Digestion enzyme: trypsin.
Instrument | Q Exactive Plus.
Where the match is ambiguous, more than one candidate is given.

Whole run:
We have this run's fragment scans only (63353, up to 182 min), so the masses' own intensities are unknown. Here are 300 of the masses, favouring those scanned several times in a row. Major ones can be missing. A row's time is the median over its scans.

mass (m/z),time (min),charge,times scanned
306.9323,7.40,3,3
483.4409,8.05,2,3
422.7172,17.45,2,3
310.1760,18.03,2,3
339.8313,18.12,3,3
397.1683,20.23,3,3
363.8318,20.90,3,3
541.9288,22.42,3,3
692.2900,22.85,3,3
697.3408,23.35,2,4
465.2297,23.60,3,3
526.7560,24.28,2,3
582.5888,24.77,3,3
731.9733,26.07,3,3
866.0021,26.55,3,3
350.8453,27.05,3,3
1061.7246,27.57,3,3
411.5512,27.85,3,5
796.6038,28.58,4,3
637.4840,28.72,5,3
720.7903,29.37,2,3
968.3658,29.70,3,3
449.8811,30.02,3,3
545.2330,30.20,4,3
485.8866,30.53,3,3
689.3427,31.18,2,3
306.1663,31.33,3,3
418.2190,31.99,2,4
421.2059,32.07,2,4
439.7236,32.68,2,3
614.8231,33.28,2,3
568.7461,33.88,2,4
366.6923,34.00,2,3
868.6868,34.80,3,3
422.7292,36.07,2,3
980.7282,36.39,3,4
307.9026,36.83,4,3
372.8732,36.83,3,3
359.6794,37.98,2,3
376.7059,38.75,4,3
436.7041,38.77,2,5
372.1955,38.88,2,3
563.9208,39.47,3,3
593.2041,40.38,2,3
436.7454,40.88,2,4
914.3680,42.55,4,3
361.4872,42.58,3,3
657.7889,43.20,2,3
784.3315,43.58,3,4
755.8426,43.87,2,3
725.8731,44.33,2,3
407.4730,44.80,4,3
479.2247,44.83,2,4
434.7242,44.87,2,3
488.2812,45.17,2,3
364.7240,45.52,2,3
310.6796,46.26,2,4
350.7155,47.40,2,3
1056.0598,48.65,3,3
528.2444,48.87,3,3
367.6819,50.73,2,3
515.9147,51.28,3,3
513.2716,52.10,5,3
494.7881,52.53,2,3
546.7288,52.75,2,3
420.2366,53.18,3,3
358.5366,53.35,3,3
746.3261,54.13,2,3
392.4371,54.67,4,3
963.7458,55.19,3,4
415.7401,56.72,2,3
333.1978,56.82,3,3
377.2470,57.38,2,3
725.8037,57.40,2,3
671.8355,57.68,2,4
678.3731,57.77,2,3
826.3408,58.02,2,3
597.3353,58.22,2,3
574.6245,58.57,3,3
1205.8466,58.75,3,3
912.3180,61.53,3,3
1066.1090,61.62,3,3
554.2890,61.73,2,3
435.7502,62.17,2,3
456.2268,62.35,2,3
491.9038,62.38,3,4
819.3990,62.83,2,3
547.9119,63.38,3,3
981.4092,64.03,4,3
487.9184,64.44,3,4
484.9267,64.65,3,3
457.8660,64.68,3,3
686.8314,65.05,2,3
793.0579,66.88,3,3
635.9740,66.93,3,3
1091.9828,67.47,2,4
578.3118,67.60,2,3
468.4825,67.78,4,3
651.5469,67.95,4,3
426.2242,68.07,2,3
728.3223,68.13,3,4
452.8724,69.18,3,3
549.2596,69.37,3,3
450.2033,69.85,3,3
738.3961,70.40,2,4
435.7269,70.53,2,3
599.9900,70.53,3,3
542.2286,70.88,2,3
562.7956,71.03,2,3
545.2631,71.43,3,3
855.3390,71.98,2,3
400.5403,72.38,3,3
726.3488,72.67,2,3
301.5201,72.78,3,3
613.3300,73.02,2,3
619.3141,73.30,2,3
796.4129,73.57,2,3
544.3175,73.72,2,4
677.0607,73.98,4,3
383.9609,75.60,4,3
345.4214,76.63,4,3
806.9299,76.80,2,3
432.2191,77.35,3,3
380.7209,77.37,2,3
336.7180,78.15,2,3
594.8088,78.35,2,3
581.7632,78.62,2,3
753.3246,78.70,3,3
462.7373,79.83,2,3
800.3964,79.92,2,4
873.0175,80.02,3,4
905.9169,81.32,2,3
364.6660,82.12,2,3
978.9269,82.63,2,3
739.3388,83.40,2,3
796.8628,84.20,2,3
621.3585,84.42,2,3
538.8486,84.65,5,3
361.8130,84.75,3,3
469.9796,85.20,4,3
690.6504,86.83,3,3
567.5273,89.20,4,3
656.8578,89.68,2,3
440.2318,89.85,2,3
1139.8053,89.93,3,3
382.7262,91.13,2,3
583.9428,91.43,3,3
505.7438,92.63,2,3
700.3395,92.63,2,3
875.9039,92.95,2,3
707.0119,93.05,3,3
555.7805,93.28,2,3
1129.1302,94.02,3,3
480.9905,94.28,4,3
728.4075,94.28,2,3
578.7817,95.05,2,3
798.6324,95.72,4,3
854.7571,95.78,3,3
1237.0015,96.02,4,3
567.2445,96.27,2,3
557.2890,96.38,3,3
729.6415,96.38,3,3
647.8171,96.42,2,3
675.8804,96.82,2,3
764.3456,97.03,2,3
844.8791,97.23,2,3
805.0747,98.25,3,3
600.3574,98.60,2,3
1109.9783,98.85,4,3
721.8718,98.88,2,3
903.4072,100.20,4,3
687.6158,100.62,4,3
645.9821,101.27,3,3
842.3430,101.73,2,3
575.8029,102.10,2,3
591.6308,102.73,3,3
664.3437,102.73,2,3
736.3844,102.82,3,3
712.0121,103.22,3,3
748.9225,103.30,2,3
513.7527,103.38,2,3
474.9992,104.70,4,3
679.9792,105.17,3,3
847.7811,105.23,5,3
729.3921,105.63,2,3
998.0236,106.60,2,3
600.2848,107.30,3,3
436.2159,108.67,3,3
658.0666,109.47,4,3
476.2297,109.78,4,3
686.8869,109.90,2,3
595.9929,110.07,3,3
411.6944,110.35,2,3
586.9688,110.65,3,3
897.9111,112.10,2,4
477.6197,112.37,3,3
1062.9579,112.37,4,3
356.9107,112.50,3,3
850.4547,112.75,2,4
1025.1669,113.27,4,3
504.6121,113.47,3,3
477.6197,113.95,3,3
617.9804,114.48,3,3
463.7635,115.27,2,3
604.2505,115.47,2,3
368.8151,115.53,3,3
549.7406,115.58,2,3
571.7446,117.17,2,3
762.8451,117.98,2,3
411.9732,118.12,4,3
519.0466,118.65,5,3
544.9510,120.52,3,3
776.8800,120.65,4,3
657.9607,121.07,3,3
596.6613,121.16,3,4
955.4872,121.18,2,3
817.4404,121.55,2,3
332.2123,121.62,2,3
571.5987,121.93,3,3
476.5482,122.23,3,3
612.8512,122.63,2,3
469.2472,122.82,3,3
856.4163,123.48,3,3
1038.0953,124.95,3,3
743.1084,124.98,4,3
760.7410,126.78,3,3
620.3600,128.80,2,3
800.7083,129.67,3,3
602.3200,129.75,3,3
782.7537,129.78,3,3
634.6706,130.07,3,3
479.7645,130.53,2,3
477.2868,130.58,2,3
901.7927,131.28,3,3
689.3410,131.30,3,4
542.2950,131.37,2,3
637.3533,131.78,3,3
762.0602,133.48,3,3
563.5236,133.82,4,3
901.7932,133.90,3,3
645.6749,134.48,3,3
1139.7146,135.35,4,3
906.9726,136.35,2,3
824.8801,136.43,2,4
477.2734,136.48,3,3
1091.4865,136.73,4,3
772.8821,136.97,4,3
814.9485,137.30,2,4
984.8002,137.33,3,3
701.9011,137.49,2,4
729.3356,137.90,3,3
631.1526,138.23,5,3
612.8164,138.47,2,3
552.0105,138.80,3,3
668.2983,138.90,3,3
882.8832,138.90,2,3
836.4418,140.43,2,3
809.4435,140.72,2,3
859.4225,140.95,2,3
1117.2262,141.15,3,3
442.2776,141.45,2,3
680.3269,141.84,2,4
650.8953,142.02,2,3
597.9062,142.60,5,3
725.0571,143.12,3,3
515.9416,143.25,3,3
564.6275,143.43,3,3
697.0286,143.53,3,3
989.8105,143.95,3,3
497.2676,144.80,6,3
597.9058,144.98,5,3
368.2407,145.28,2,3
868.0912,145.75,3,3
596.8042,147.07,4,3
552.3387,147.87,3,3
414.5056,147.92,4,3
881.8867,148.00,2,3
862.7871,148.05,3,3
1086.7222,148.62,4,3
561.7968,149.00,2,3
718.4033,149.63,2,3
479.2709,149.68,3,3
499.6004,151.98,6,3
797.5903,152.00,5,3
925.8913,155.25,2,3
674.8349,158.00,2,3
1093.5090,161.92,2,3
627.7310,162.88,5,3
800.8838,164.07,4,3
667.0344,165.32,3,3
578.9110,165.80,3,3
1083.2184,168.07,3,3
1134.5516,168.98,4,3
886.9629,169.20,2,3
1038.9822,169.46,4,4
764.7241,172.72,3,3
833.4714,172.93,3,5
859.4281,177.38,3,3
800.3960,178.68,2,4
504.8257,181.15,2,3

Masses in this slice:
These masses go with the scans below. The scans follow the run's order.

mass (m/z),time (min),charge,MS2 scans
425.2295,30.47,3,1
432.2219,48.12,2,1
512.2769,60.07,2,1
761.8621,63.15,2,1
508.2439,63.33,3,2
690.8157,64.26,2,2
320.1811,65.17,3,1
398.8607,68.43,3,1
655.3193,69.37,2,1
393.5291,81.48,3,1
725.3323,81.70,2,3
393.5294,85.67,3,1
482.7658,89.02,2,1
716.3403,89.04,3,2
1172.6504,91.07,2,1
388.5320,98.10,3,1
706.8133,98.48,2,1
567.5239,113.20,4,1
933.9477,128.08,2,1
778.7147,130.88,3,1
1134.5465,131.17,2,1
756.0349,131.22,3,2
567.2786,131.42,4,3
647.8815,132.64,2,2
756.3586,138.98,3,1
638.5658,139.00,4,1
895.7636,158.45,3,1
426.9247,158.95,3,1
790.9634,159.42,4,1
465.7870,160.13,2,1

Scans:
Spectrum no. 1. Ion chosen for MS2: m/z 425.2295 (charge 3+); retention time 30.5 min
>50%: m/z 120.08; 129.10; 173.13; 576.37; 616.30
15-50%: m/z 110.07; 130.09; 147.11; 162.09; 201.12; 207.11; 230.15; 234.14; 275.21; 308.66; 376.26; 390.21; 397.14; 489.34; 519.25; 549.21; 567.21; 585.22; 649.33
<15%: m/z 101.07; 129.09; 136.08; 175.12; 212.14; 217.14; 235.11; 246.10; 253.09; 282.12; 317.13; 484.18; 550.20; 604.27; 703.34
What each peak is: y1 = 147.11 | y2 = 275.21 | y3 = 376.26 | y4 = 489.34 | y5 = 576.37 | b3 = 282.12 | b4 = 397.14 | b5 = 484.18 | b6 = 585.22 | y1-H2O = 129.10 | y1-NH3 = 130.09 | b6-H2O = 567.21 | imm. H = 110.07
Candidate: GSHDSTISLTKK
Confidence: 99%
Another precursor seems to contribute: FSPENTR (2+), giving y1 = 175.12 | b2 = 235.11 | y3 = 390.21 | y4 = 519.25 | y5 = 616.30 | y6 = 703.34

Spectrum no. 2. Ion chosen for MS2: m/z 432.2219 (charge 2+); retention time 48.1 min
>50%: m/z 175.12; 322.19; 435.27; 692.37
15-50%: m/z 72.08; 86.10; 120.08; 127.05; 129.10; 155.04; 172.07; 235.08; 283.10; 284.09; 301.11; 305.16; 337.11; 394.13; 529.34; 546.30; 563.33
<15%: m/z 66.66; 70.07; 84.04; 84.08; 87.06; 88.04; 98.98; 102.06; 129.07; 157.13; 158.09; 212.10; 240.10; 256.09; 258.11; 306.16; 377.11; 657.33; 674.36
What each peak is: y1 = 175.12 | y2 = 322.19 | y3 = 435.27 | y4 = 563.33 | y5 = 692.37 | b2 = 172.07 | b3 = 301.11 | y1-NH3 = 158.09 | y2-NH3 = 305.16 | y4-NH3 = 546.30 | y5-H2O = 674.36 | b2-NH3 = 155.04 | b3-H2O = 283.10 | b3-NH3 = 284.09 | internal EQ-H2O = 240.10 | internal EQ = 258.11 | imm. E-H2O = 84.04 | imm. L/I = 86.10 | imm. N = 87.06 | imm. E = 102.06 | imm. F = 120.08
Candidate: GNEQIFR
Confidence: 99%

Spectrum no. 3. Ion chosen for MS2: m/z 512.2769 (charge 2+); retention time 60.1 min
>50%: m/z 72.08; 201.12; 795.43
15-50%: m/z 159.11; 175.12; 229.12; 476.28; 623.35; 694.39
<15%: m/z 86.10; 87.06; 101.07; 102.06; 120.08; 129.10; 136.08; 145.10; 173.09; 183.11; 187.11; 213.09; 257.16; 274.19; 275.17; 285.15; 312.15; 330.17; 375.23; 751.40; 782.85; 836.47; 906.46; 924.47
What each peak is: y1 = 175.12 | y2 = 274.19 | y3 = 375.23 | y4 = 476.28 | y5 = 623.35 | y6 = 694.39 | y7 = 795.43 | y8 = 924.47 | b2 = 229.12 | b3 = 330.17 | y2-NH3 = 257.16 | y8-H2O = 906.46 | b3-H2O = 312.15 | a2 = 201.12 | internal TA-CO = 145.10 | internal TA = 173.09 | imm. V = 72.08 | imm. E = 102.06 | imm. F = 120.08
Candidate: VETAFTTVR
Confidence: 99%

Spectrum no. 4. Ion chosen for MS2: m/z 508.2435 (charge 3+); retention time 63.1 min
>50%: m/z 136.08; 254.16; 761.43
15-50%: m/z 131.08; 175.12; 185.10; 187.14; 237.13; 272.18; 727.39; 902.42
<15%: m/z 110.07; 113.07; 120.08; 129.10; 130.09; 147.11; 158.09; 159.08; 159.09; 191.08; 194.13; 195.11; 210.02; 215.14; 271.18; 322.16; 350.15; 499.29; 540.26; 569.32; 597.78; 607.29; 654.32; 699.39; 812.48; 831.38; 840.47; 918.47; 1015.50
What each peak is: y1 = 147.11 | y5 = 607.29 | y7 = 831.38 | y8 = 902.42 | y9 = 1015.50 | b2 = 159.08 | y1-H2O = 129.10 | y1-NH3 = 130.09 | a2 = 131.08 | imm. H = 110.07 | imm. Y = 136.08 | imm. W = 159.09
Candidate: SAYWIASHTTEEK
Confidence: 95%

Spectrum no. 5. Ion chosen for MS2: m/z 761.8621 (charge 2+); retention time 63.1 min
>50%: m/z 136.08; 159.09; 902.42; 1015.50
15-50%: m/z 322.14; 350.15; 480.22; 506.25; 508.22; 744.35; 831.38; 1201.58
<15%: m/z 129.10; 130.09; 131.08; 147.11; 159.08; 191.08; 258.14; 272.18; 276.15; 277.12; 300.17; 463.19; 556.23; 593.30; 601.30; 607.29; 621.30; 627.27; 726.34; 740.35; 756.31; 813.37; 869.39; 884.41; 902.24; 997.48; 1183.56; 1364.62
The same neutral mass as scan 4, at another charge and at about the same time. Shared peaks include scan 4's b2, y1, y5, y7, y8 and y9.
What each peak is: y1 = 147.11 | y2 = 276.15 | y4 = 506.25 | y5 = 607.29 | y6 = 744.35 | y7 = 831.38 | y8 = 902.42 | y9 = 1015.50 | y10 = 1201.58 | y10++ = 601.30 | y11 = 1364.62 | b2 = 159.08 | b3 = 322.14 | b4 = 508.22 | b5 = 621.30 | y1-H2O = 129.10 | y1-NH3 = 130.09 | y2-H2O = 258.14 | y6-H2O = 726.34 | y7-H2O = 813.37 | y8-H2O = 884.41 | y9-H2O = 997.48 | y10-H2O = 1183.56 | a2 = 131.08 | a4 = 480.22 | a5 = 593.30 | internal WI-CO = 272.18 | internal WI = 300.17 | internal YW = 350.15 | imm. Y = 136.08 | imm. W = 159.09
Candidate: SAYWIASHTTEEK
Confidence: 99%

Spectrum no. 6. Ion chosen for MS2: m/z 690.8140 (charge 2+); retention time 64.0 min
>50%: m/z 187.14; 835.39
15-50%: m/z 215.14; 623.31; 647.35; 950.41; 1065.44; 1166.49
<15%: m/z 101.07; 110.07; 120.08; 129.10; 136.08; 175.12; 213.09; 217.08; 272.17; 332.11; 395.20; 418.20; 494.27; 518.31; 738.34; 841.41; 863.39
What each peak is: y1 = 175.12 | y3 = 395.20 | y4 = 494.27 | y5 = 623.31 | y6 = 738.34 | y7 = 835.39 | y7++ = 418.20 | y8 = 950.41 | y9 = 1065.44 | y10 = 1166.49 | b2 = 215.14 | a2 = 187.14 | internal DP = 213.09 | internal TD = 217.08 | internal TDD = 332.11 | imm. Y = 136.08
Candidate: TLTDDPDEVYGR
Confidence: 90%

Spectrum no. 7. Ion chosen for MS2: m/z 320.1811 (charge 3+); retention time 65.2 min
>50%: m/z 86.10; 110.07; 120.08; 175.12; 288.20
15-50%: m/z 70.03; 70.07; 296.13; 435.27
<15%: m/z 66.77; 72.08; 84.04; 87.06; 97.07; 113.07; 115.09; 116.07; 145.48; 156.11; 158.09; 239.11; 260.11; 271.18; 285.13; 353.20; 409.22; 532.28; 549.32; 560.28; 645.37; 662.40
What each peak is: y1 = 175.12 | y2 = 288.20 | y3 = 435.27 | y4 = 549.32 | y5 = 662.40 | b3 = 296.13 | b4 = 409.22 | y1-NH3 = 158.09 | y2-NH3 = 271.18 | y4-NH3 = 532.28 | y5-NH3 = 645.37 | internal TH = 239.11 | imm. L/I = 86.10 | imm. N = 87.06 | imm. H = 110.07 | imm. F = 120.08
Candidate: GTHINFLR isolated at M+1
Confidence: 99%

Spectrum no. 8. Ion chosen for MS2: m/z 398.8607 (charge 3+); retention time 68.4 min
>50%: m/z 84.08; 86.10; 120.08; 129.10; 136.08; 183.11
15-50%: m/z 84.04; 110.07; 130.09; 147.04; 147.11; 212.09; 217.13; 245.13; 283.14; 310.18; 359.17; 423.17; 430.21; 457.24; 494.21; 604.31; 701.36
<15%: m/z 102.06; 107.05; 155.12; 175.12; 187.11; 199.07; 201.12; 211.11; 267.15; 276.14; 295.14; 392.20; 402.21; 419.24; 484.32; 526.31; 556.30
What each peak is: y1 = 147.11 | y2 = 310.18 | y3 = 457.24 | y4 = 604.31 | y5 = 701.36 | b2 = 276.14 | b3 = 423.17 | b3++ = 212.09 | b4 = 494.21 | y1-H2O = 129.10 | y1-NH3 = 130.09 | b3-CH4SO = 359.17 | b4-CH4SO = 430.21 | internal PF-CO = 217.13 | internal PF = 245.13 | internal FF-CO = 267.15 | internal FF = 295.14 | internal PFF = 392.20 | imm. K-NH3 = 84.08 | imm. F = 120.08 | imm. Y = 136.08
Candidate: KM[Oxidation]M[Oxidation]APFFYK
Confidence: 99%

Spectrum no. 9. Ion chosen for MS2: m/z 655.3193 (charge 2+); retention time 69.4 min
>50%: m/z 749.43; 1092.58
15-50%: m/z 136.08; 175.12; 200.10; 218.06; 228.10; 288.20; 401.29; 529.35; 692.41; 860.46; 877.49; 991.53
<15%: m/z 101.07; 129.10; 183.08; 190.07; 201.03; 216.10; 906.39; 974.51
What each peak is: y1 = 175.12 | y2 = 288.20 | y3 = 401.29 | y4 = 529.35 | y5 = 692.41 | y6 = 749.43 | y7 = 877.49 | y8 = 991.53 | y9 = 1092.58 | b2 = 218.06 | y7-NH3 = 860.46 | y8-NH3 = 974.51 | a2 = 190.07 | internal TN = 216.10 | imm. Q = 101.07 | imm. Y = 136.08
Candidate: GC[Carbamidomethyl]TNQGYQLLR
Confidence: 99%

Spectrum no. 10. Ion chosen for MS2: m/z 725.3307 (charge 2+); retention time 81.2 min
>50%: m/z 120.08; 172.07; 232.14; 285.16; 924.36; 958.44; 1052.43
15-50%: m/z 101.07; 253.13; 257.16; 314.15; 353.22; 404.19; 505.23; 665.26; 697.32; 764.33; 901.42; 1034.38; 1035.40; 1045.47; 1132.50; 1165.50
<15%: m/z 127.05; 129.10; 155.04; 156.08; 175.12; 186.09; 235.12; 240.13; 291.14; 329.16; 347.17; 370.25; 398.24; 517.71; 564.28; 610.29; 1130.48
What each peak is: y1 = 175.12 | y2 = 232.14 | y3 = 347.17 | y4 = 404.19 | y5 = 505.23 | y6 = 665.26 | y7 = 764.33 | y8 = 924.36 | y9 = 1052.43 | y10 = 1165.50 | b2 = 172.07 | b3 = 285.16 | b4 = 398.24 | y3-H2O = 329.16 | y9-NH3 = 1035.40 | y9-H2O++ = 517.71 | b2-NH3 = 155.04 | a3 = 257.16 | a4 = 370.25 | imm. Q = 101.07
Candidate: GNLLQC[Carbamidomethyl]VC[Carbamidomethyl]TGN[Deamidated]GR
Confidence: 99%

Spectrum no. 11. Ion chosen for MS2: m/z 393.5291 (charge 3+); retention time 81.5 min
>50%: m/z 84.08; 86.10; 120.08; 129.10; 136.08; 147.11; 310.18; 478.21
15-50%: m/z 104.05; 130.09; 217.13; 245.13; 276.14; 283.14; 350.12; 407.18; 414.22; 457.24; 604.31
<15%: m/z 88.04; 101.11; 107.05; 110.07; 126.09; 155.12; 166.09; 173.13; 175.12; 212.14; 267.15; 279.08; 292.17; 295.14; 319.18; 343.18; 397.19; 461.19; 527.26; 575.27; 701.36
Relative to scan 8, the neutral mass is about 15.99 Da lighter. Shared peaks include that scan's b2, y1, y2, y3, y4 and y5. Shifted by that mass: scan 8's b3 to 407.18, b4 to 478.21.
What each peak is: y1 = 147.11 | y2 = 310.18 | y3 = 457.24 | y4 = 604.31 | y5 = 701.36 | b2 = 276.14 | b3 = 407.18 | b4 = 478.21 | b5 = 575.27 | y1-H2O = 129.10 | y1-NH3 = 130.09 | y2-H2O = 292.17 | b2-CH4SO = 212.14 | b3-CH4SO = 343.18 | b4-CH4SO = 414.22 | b4-NH3 = 461.19 | a1 = 101.11 | internal PF-CO = 217.13 | internal PF = 245.13 | internal FF-CO = 267.15 | internal M[Oxidation]M = 279.08 | internal FF = 295.14 | internal M[Oxidation]MA = 350.12 | imm. K-NH3 = 84.08 | imm. M = 104.05 | imm. F = 120.08 | imm. Y = 136.08
Candidate: KM[Oxidation]MAPFFYK
Confidence: 90%
Could also be: KMM[Oxidation]APFFYK, 10%
Too few site-determining ions to place the modification firmly.

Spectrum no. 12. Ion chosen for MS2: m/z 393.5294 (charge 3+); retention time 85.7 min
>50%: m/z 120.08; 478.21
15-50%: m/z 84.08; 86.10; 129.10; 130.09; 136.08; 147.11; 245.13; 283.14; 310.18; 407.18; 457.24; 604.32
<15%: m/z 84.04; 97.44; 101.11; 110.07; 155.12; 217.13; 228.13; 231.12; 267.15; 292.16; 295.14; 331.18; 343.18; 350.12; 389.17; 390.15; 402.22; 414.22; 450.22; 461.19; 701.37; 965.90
Same precursor as scan 11, but 4 min later. A modification may sit on another residue here, which would move the fragments between the two sites. Recurring here: that scan's b3, b4, y1, y2, y3, y4 and y5.
What each peak is: y1 = 147.11 | y2 = 310.18 | y3 = 457.24 | y4 = 604.32 | y5 = 701.37 | b3 = 407.18 | b4 = 478.21 | y1-H2O = 129.10 | y1-NH3 = 130.09 | y2-H2O = 292.16 | b3-CH4SO = 343.18 | b3-H2O = 389.17 | b3-NH3 = 390.15 | b4-CH4SO = 414.22 | b4-NH3 = 461.19 | a1 = 101.11 | a4 = 450.22 | internal PF-CO = 217.13 | internal PF = 245.13 | internal FF-CO = 267.15 | internal FF = 295.14 | internal MM[Oxidation]A = 350.12 | imm. K-NH3 = 84.08 | imm. F = 120.08 | imm. Y = 136.08
Candidate: KMM[Oxidation]APFFYK
Confidence: 65%
Could also be: KM[Oxidation]MAPFFYK, 30%
Too few site-determining ions to place the modification firmly.

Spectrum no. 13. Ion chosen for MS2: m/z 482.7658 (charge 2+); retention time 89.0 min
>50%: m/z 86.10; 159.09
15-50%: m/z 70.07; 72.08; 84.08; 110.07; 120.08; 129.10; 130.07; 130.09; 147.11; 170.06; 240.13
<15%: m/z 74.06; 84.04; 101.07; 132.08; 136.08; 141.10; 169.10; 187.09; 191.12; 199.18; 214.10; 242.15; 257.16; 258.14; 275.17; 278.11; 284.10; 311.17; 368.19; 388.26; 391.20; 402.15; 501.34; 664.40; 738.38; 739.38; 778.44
What each peak is: y1 = 147.11 | y2 = 275.17 | y3 = 388.26 | y4 = 501.34 | y5 = 664.40 | y6 = 778.44 | y1-H2O = 129.10 | y1-NH3 = 130.09 | y2-H2O = 257.16 | y2-NH3 = 258.14 | b2-NH3 = 284.10 | internal LQ = 242.15 | internal NY = 278.11 | internal NYL = 391.20 | imm. Q-NH3 = 84.04 | imm. K-NH3 = 84.08 | imm. L/I = 86.10 | imm. Q = 101.07 | imm. Y = 136.08 | imm. W = 159.09
Candidate: WNYLLQK
Confidence: 99%

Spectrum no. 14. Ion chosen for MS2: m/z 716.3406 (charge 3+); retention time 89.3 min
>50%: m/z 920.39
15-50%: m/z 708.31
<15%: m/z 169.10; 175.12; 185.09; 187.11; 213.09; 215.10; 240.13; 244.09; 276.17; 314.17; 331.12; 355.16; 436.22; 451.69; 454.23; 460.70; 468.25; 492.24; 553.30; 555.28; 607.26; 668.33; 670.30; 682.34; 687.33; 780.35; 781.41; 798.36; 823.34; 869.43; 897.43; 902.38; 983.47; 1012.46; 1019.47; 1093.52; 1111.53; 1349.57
What each peak is: y5 = 492.24 | y7 = 708.31 | y8 = 823.34
Candidate: IISETPKEAPDAADSESNGSK isolated at M+1
Confidence: 25%
Could also be: AGIPEVVAMDC[Carbamidomethyl]EM[Oxidation]VGLGPQR isolated at M+2, 15%; AGIPEVVAMDC[Carbamidomethyl]EM[Oxidation]VGLGPQ[Deamidated]R isolated at M+1, 10%; none of these, 50%

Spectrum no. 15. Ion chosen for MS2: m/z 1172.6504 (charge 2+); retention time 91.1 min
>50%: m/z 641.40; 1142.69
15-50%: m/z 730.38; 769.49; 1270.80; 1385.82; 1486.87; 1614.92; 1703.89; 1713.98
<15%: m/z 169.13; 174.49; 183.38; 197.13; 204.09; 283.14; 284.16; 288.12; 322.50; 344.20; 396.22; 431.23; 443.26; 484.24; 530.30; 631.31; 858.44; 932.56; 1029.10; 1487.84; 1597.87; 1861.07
What each peak is: y6 = 641.40 | y7 = 769.49 | y8 = 932.56 | y10 = 1142.69 | y11 = 1270.80 | y12 = 1385.82 | y13 = 1486.87 | y14 = 1614.92 | y15 = 1713.98 | y16 = 1861.07 | y18++ = 1029.10 | b3 = 288.12 | b5 = 484.24 | b6 = 631.31 | b7 = 730.38 | b8 = 858.44 | b15 = 1703.89 | internal PV-CO = 169.13 | internal PV = 197.13 | internal PGQ = 283.14 | internal SPV = 284.16 | internal PVF = 344.20 | internal PGQI = 396.22 | internal SPVF = 431.23 | internal PVFV = 443.26
Candidate: AESPVFVQTDKPIYKPGQIVK
Confidence: 99%

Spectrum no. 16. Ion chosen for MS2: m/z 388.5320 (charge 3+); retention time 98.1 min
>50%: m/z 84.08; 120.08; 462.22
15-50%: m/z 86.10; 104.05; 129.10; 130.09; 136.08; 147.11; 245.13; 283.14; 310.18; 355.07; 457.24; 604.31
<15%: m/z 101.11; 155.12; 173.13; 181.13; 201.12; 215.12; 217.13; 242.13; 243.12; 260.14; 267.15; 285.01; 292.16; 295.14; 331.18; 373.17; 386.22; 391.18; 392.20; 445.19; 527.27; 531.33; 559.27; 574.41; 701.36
What each peak is: y1 = 147.11 | y2 = 310.18 | y3 = 457.24 | y4 = 604.31 | y5 = 701.36 | b2 = 260.14 | b3 = 391.18 | b4 = 462.22 | b5 = 559.27 | y1-H2O = 129.10 | y1-NH3 = 130.09 | y2-H2O = 292.16 | b2-H2O = 242.13 | b2-NH3 = 243.12 | b3-H2O = 373.17 | b4-NH3 = 445.19 | a1 = 101.11 | internal PF-CO = 217.13 | internal PF = 245.13 | internal FF-CO = 267.15 | internal FF = 295.14 | internal PFF = 392.20 | imm. K-NH3 = 84.08 | imm. M = 104.05 | imm. F = 120.08 | imm. Y = 136.08
Candidate: KMMAPFFYK isolated at M+1
Confidence: 99%

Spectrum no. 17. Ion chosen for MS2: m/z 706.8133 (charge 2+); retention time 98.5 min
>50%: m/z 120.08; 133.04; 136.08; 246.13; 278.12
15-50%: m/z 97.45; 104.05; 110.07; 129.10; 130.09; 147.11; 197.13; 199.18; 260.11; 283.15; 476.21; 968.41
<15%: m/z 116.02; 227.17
What each peak is: nothing assigned
Candidate: none found

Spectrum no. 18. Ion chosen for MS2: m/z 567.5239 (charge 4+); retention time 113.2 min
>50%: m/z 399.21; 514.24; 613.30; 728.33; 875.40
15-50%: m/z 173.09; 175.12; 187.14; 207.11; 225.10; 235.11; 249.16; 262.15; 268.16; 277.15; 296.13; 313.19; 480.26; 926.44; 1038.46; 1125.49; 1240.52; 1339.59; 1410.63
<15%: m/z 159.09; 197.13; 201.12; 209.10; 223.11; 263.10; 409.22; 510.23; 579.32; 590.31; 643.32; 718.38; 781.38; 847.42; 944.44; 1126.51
What each peak is: y1 = 175.12 | y2 = 262.15 | y3 = 399.21 | y4 = 514.24 | y5 = 613.30 | y6 = 728.33 | y7 = 875.40 | y8 = 1038.46 | y9 = 1125.49 | y10 = 1240.52 | y11 = 1339.59 | y12 = 1410.63 | b2 = 173.09 | b3-H2O = 268.16 | internal LS = 201.12 | internal YA-CO = 207.11 | internal HA = 209.10 | internal SH = 225.10 | internal YA = 235.11 | internal LY-CO = 249.16 | internal FD = 263.10 | internal LY = 277.15 | internal SHA = 296.13 | internal ALSH = 409.22
Candidate: ATLYALSHAVN[Deamidated]SYFDVDHSR
Confidence: 98%

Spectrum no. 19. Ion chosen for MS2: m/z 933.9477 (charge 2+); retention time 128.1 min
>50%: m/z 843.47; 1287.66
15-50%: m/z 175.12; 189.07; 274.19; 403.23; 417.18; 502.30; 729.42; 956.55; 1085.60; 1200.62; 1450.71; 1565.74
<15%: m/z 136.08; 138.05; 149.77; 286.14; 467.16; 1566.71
What each peak is: y1 = 175.12 | y2 = 274.19 | y3 = 403.23 | y4 = 502.30 | y6 = 729.42 | y7 = 843.47 | y8 = 956.55 | y9 = 1085.60 | y10 = 1200.62 | y11 = 1287.66 | y12 = 1450.71 | y13 = 1565.74 | b2 = 189.07 | b4 = 417.18 | internal GLD = 286.14 | imm. Y = 136.08
Candidate: MGLDYSDEINQVVEVR
Confidence: 99%

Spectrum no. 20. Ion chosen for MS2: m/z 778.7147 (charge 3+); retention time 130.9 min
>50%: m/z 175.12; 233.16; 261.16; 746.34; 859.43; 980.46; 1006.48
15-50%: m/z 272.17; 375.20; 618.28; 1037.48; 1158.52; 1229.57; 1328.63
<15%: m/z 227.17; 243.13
What each peak is: y1 = 175.12 | y5 = 618.28 | y6 = 746.34 | y7 = 859.43 | y8 = 1006.48 | y17++ = 1037.48 | b2 = 261.16 | b3 = 375.20 | b9 = 1158.52 | b10 = 1229.57 | b11 = 1328.63 | b16++ = 980.46 | a2 = 233.16
Candidate: LFNPWNRDDAVFLQNEAER
Confidence: 99%

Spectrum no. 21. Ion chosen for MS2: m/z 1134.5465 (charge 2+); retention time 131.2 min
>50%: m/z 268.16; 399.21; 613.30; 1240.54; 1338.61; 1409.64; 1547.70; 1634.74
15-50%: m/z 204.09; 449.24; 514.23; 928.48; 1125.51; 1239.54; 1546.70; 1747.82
What each peak is: y3 = 399.21 | y4 = 514.23 | y5 = 613.30 | y9 = 1125.51 | y10 = 1239.54 | y11 = 1338.61 | y12 = 1409.64 | y13 = 1546.70 | b4 = 449.24 | b9 = 928.48 | b3-H2O = 268.16 | y10 13C = 1240.54 | y13 13C = 1547.70
Candidate: ATLYALSHAVNSYFDVDHSR isolated at M+2
Confidence: 90%

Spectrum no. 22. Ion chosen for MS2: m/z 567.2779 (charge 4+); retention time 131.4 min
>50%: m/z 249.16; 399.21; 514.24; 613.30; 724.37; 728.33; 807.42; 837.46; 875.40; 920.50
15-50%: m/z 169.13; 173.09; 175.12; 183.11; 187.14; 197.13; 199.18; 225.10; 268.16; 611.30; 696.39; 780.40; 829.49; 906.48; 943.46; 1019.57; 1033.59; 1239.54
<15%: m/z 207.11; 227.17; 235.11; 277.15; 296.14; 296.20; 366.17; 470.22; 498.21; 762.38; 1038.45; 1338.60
Relative to scan 18, this peptide measures about 0.98 Da lighter. The peaks in common include scan 18's b2, y1, y3, y4, y5, y6, y7 and y8. Moved by the same mass: scan 18's y10 to 1239.54, y11 to 1338.60.
What each peak is: y1 = 175.12 | y3 = 399.21 | y4 = 514.24 | y5 = 613.30 | y6 = 728.33 | y7 = 875.40 | y8 = 1038.45 | y10 = 1239.54 | y11 = 1338.60 | b2 = 173.09 | b3-H2O = 268.16 | internal SHA = 296.14
Candidate: ATLYALSHAVNSYFDVDHSR
Confidence: 99%

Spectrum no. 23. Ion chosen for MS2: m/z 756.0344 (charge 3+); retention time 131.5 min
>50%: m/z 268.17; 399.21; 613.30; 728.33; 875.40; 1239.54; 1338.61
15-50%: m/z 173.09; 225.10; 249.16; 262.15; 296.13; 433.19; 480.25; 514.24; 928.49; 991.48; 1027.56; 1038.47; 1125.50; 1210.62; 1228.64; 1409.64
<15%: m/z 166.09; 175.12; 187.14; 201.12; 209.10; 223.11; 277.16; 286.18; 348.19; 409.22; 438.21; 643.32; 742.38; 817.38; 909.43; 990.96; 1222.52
The same neutral mass as scan 22, at another charge and at about the same time. Recurring here: scan 22's y3, y4, y5, y6, y7, y8, y10 and y11.
What each peak is: y1 = 175.12 | y2 = 262.15 | y3 = 399.21 | y4 = 514.24 | y5 = 613.30 | y6 = 728.33 | y7 = 875.40 | y7++ = 438.21 | y8 = 1038.47 | y9 = 1125.50 | y10 = 1239.54 | y11 = 1338.61 | y12 = 1409.64 | y14++ = 817.38 | y16++ = 909.43 | y17++ = 990.96 | b2 = 173.09 | b3 = 286.18 | b9 = 928.49 | b10 = 1027.56 | b12 = 1228.64 | y10-NH3 = 1222.52 | b3-H2O = 268.17 | b12-H2O = 1210.62 | internal LS = 201.12 | internal HA = 209.10 | internal SH = 225.10 | internal LY-CO = 249.16 | internal LY = 277.16 | internal SHA = 296.13 | internal LYA = 348.19 | internal ALSH = 409.22
Candidate: ATLYALSHAVNSYFDVDHSR
Confidence: 99%

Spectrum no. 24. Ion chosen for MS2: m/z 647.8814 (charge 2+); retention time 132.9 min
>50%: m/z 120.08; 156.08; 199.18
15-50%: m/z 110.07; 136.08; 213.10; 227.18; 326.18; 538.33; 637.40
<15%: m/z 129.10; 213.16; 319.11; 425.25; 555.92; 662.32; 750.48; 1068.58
What each peak is: y1 = 156.08 | y2 = 213.10 | y3 = 326.18 | y4 = 425.25 | y5 = 538.33 | y6 = 637.40 | y7 = 750.48 | y10 = 1068.58 | b2 = 227.18 | a2 = 199.18 | internal IV = 213.16 | internal GNM[Oxidation] = 319.11 | imm. H = 110.07
Candidate: LLGNM[Oxidation]IVIVLGH
Confidence: 99%

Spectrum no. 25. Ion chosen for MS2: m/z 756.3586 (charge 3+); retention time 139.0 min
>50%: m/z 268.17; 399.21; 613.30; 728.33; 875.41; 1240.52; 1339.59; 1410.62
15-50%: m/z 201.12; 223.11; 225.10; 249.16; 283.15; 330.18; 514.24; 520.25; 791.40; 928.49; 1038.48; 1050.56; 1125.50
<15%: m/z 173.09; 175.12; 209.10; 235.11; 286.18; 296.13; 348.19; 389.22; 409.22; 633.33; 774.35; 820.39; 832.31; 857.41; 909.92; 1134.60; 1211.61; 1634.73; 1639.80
Same neutral mass as scan 18, at another charge, but 26 min later. The peaks in common include scan 18's y4, y5, y6, y7, y9, y10, y11 and y12.
What each peak is: y1 = 175.12 | y3 = 399.21 | y4 = 514.24 | y5 = 613.30 | y6 = 728.33 | y7 = 875.41 | y9 = 1125.50 | y10 = 1240.52 | y11 = 1339.59 | y12 = 1410.62 | y13++ = 774.35 | y14 = 1634.73 | y16++ = 909.92 | b2 = 173.09 | b3 = 286.18 | b9 = 928.49 | b3-H2O = 268.17 | b12-H2O = 1211.61 | b19-NH3++ = 1038.48 | internal LS = 201.12 | internal HA = 209.10 | internal SH = 225.10 | internal YA = 235.11 | internal SHA = 296.13 | internal LYA = 348.19 | internal ALSH = 409.22
Candidate: ATLYALSHAVN[Deamidated]SYFDVDHSR
Confidence: 99%

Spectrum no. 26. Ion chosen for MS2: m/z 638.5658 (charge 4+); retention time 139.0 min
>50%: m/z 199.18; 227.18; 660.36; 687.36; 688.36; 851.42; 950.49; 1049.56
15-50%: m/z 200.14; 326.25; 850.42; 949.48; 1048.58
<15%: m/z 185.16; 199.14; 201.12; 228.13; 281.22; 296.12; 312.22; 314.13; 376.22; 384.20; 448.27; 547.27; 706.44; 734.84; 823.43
What each peak is: y4 = 448.27 | y7 = 823.43 | b3 = 384.20 | b4 = 547.27 | b5 = 660.36 | b12++ = 734.84
Candidate: VFHYLEAGNHWNIFYPDTLSK
Confidence: 75%
Could also be: none of these, 25%

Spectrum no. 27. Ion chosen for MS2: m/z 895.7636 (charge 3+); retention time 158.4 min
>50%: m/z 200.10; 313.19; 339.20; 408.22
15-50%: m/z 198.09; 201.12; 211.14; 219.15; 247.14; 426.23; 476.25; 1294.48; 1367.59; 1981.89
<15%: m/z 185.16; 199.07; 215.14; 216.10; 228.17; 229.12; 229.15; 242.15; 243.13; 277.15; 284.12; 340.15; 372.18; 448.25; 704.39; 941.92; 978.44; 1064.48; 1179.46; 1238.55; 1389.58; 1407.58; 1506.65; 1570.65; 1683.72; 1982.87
What each peak is: y6 = 704.39 | b2 = 200.10 | b3 = 313.19 | b4 = 476.25 | b10 = 1238.55 | b11 = 1367.59 | b16++ = 941.92 | b17 = 1981.89 | a4 = 448.25 | internal PIQ = 339.20 | internal PIQS = 426.23
Candidate: AQLYIDC[Carbamidomethyl]DKMESAELDVPIQSIF
Confidence: 90%

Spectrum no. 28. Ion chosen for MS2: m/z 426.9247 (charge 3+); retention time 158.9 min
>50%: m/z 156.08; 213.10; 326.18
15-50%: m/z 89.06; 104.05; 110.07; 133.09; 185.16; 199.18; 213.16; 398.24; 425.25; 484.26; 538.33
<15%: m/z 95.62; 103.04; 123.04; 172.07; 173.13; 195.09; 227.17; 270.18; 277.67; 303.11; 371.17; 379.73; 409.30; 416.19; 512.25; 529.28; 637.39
Against scan 24, this peptide measures about 16.00 Da lighter. The peaks in common include scan 24's b2, y1, y2, y3, y4, y5 and y6.
What each peak is: y1 = 156.08 | y2 = 213.10 | y3 = 326.18 | y4 = 425.25 | y5 = 538.33 | y6 = 637.39 | b2 = 227.17 | b4 = 398.24 | b5 = 529.28 | y2-H2O = 195.09 | b5-NH3 = 512.25 | a2 = 199.18 | internal GN = 172.07 | internal IV-CO = 185.16 | internal IV = 213.16 | internal VLG = 270.18 | internal GNM = 303.11 | internal LGNM = 416.19 | imm. M = 104.05 | imm. H = 110.07
Candidate: LLGNMIVIVLGH
Confidence: 99%

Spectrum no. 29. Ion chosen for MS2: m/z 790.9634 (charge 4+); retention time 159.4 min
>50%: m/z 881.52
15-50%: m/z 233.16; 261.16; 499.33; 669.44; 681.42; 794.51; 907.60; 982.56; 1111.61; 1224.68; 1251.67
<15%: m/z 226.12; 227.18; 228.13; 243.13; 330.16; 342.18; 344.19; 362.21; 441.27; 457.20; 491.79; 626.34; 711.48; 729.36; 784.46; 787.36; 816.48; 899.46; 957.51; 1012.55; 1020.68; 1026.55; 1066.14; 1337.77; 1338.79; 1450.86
What each peak is: y4 = 499.33 | y6 = 669.44 | y7 = 784.46 | y8 = 881.52 | y8++ = 441.27 | y9 = 982.56 | y9++ = 491.79 | y10 = 1111.61 | y11 = 1224.68 | y12 = 1337.77 | y13 = 1450.86 | y20++ = 1066.14 | b2 = 261.16 | b3 = 362.21 | y15-NH3++ = 816.48 | b3-H2O = 344.19 | b7-NH3 = 787.36 | b8-H2O = 899.46 | b9-H2O = 1012.55 | a2 = 233.16 | internal LL = 227.18 | internal NL = 228.13 | internal IE = 243.13 | internal NNL = 342.18 | internal DNNL = 457.20
Candidate: IFTVDNNLLPVGKTVVILIETPDGIPVKR
Confidence: 90%

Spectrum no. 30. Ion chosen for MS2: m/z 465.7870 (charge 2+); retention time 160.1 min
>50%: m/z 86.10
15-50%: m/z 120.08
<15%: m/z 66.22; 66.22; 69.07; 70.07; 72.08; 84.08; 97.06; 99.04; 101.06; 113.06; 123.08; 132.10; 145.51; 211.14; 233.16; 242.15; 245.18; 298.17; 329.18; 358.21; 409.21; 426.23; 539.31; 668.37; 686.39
What each peak is: y1 = 132.10 | y2 = 245.18 | b2 = 242.15 | b3 = 329.18 | b4 = 426.23 | b5 = 539.31 | b6 = 686.39 | b4-NH3 = 409.21 | b6-H2O = 668.37 | internal PL = 211.14 | internal SPL = 298.17 | internal PLF = 358.21 | imm. P = 70.07 | imm. L/I = 86.10 | imm. F = 120.08
Candidate: IQSPLFIL
Confidence: 99%

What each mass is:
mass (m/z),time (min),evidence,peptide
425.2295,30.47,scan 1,GSHDSTISLTKK
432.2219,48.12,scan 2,GNEQIFR
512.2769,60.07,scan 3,VETAFTTVR
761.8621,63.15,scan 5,SAYWIASHTTEEK
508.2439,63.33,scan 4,SAYWIASHTTEEK
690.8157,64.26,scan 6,TLTDDPDEVYGR
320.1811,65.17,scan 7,GTHINFLR isolated at M+1
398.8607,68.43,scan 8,KM[Oxidation]M[Oxidation]APFFYK
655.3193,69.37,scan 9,GC[Carbamidomethyl]TNQGYQLLR
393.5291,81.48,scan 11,KM[Oxidation]MAPFFYK (site uncertain)
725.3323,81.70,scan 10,GNLLQC[Carbamidomethyl]VC[Carbamidomethyl]TGN[Deamidated]GR
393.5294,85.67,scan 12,KMM[Oxidation]APFFYK (site uncertain)
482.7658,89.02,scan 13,WNYLLQK
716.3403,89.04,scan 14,IISETPKEAPDAADSESNGSK isolated at M+1 (only a guess)
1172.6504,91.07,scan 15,AESPVFVQTDKPIYKPGQIVK
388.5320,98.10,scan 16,KMMAPFFYK isolated at M+1
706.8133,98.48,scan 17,unlabelled
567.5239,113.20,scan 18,ATLYALSHAVN[Deamidated]SYFDVDHSR
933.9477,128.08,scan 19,MGLDYSDEINQVVEVR
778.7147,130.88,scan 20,LFNPWNRDDAVFLQNEAER
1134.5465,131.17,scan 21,ATLYALSHAVNSYFDVDHSR isolated at M+2
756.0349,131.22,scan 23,ATLYALSHAVNSYFDVDHSR
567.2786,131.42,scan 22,ATLYALSHAVNSYFDVDHSR
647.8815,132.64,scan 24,LLGNM[Oxidation]IVIVLGH
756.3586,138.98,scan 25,ATLYALSHAVN[Deamidated]SYFDVDHSR
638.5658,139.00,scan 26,VFHYLEAGNHWNIFYPDTLSK (uncertain)
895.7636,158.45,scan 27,AQLYIDC[Carbamidomethyl]DKMESAELDVPIQSIF
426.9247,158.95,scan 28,LLGNMIVIVLGH
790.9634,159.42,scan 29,IFTVDNNLLPVGKTVVILIETPDGIPVKR
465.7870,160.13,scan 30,IQSPLFIL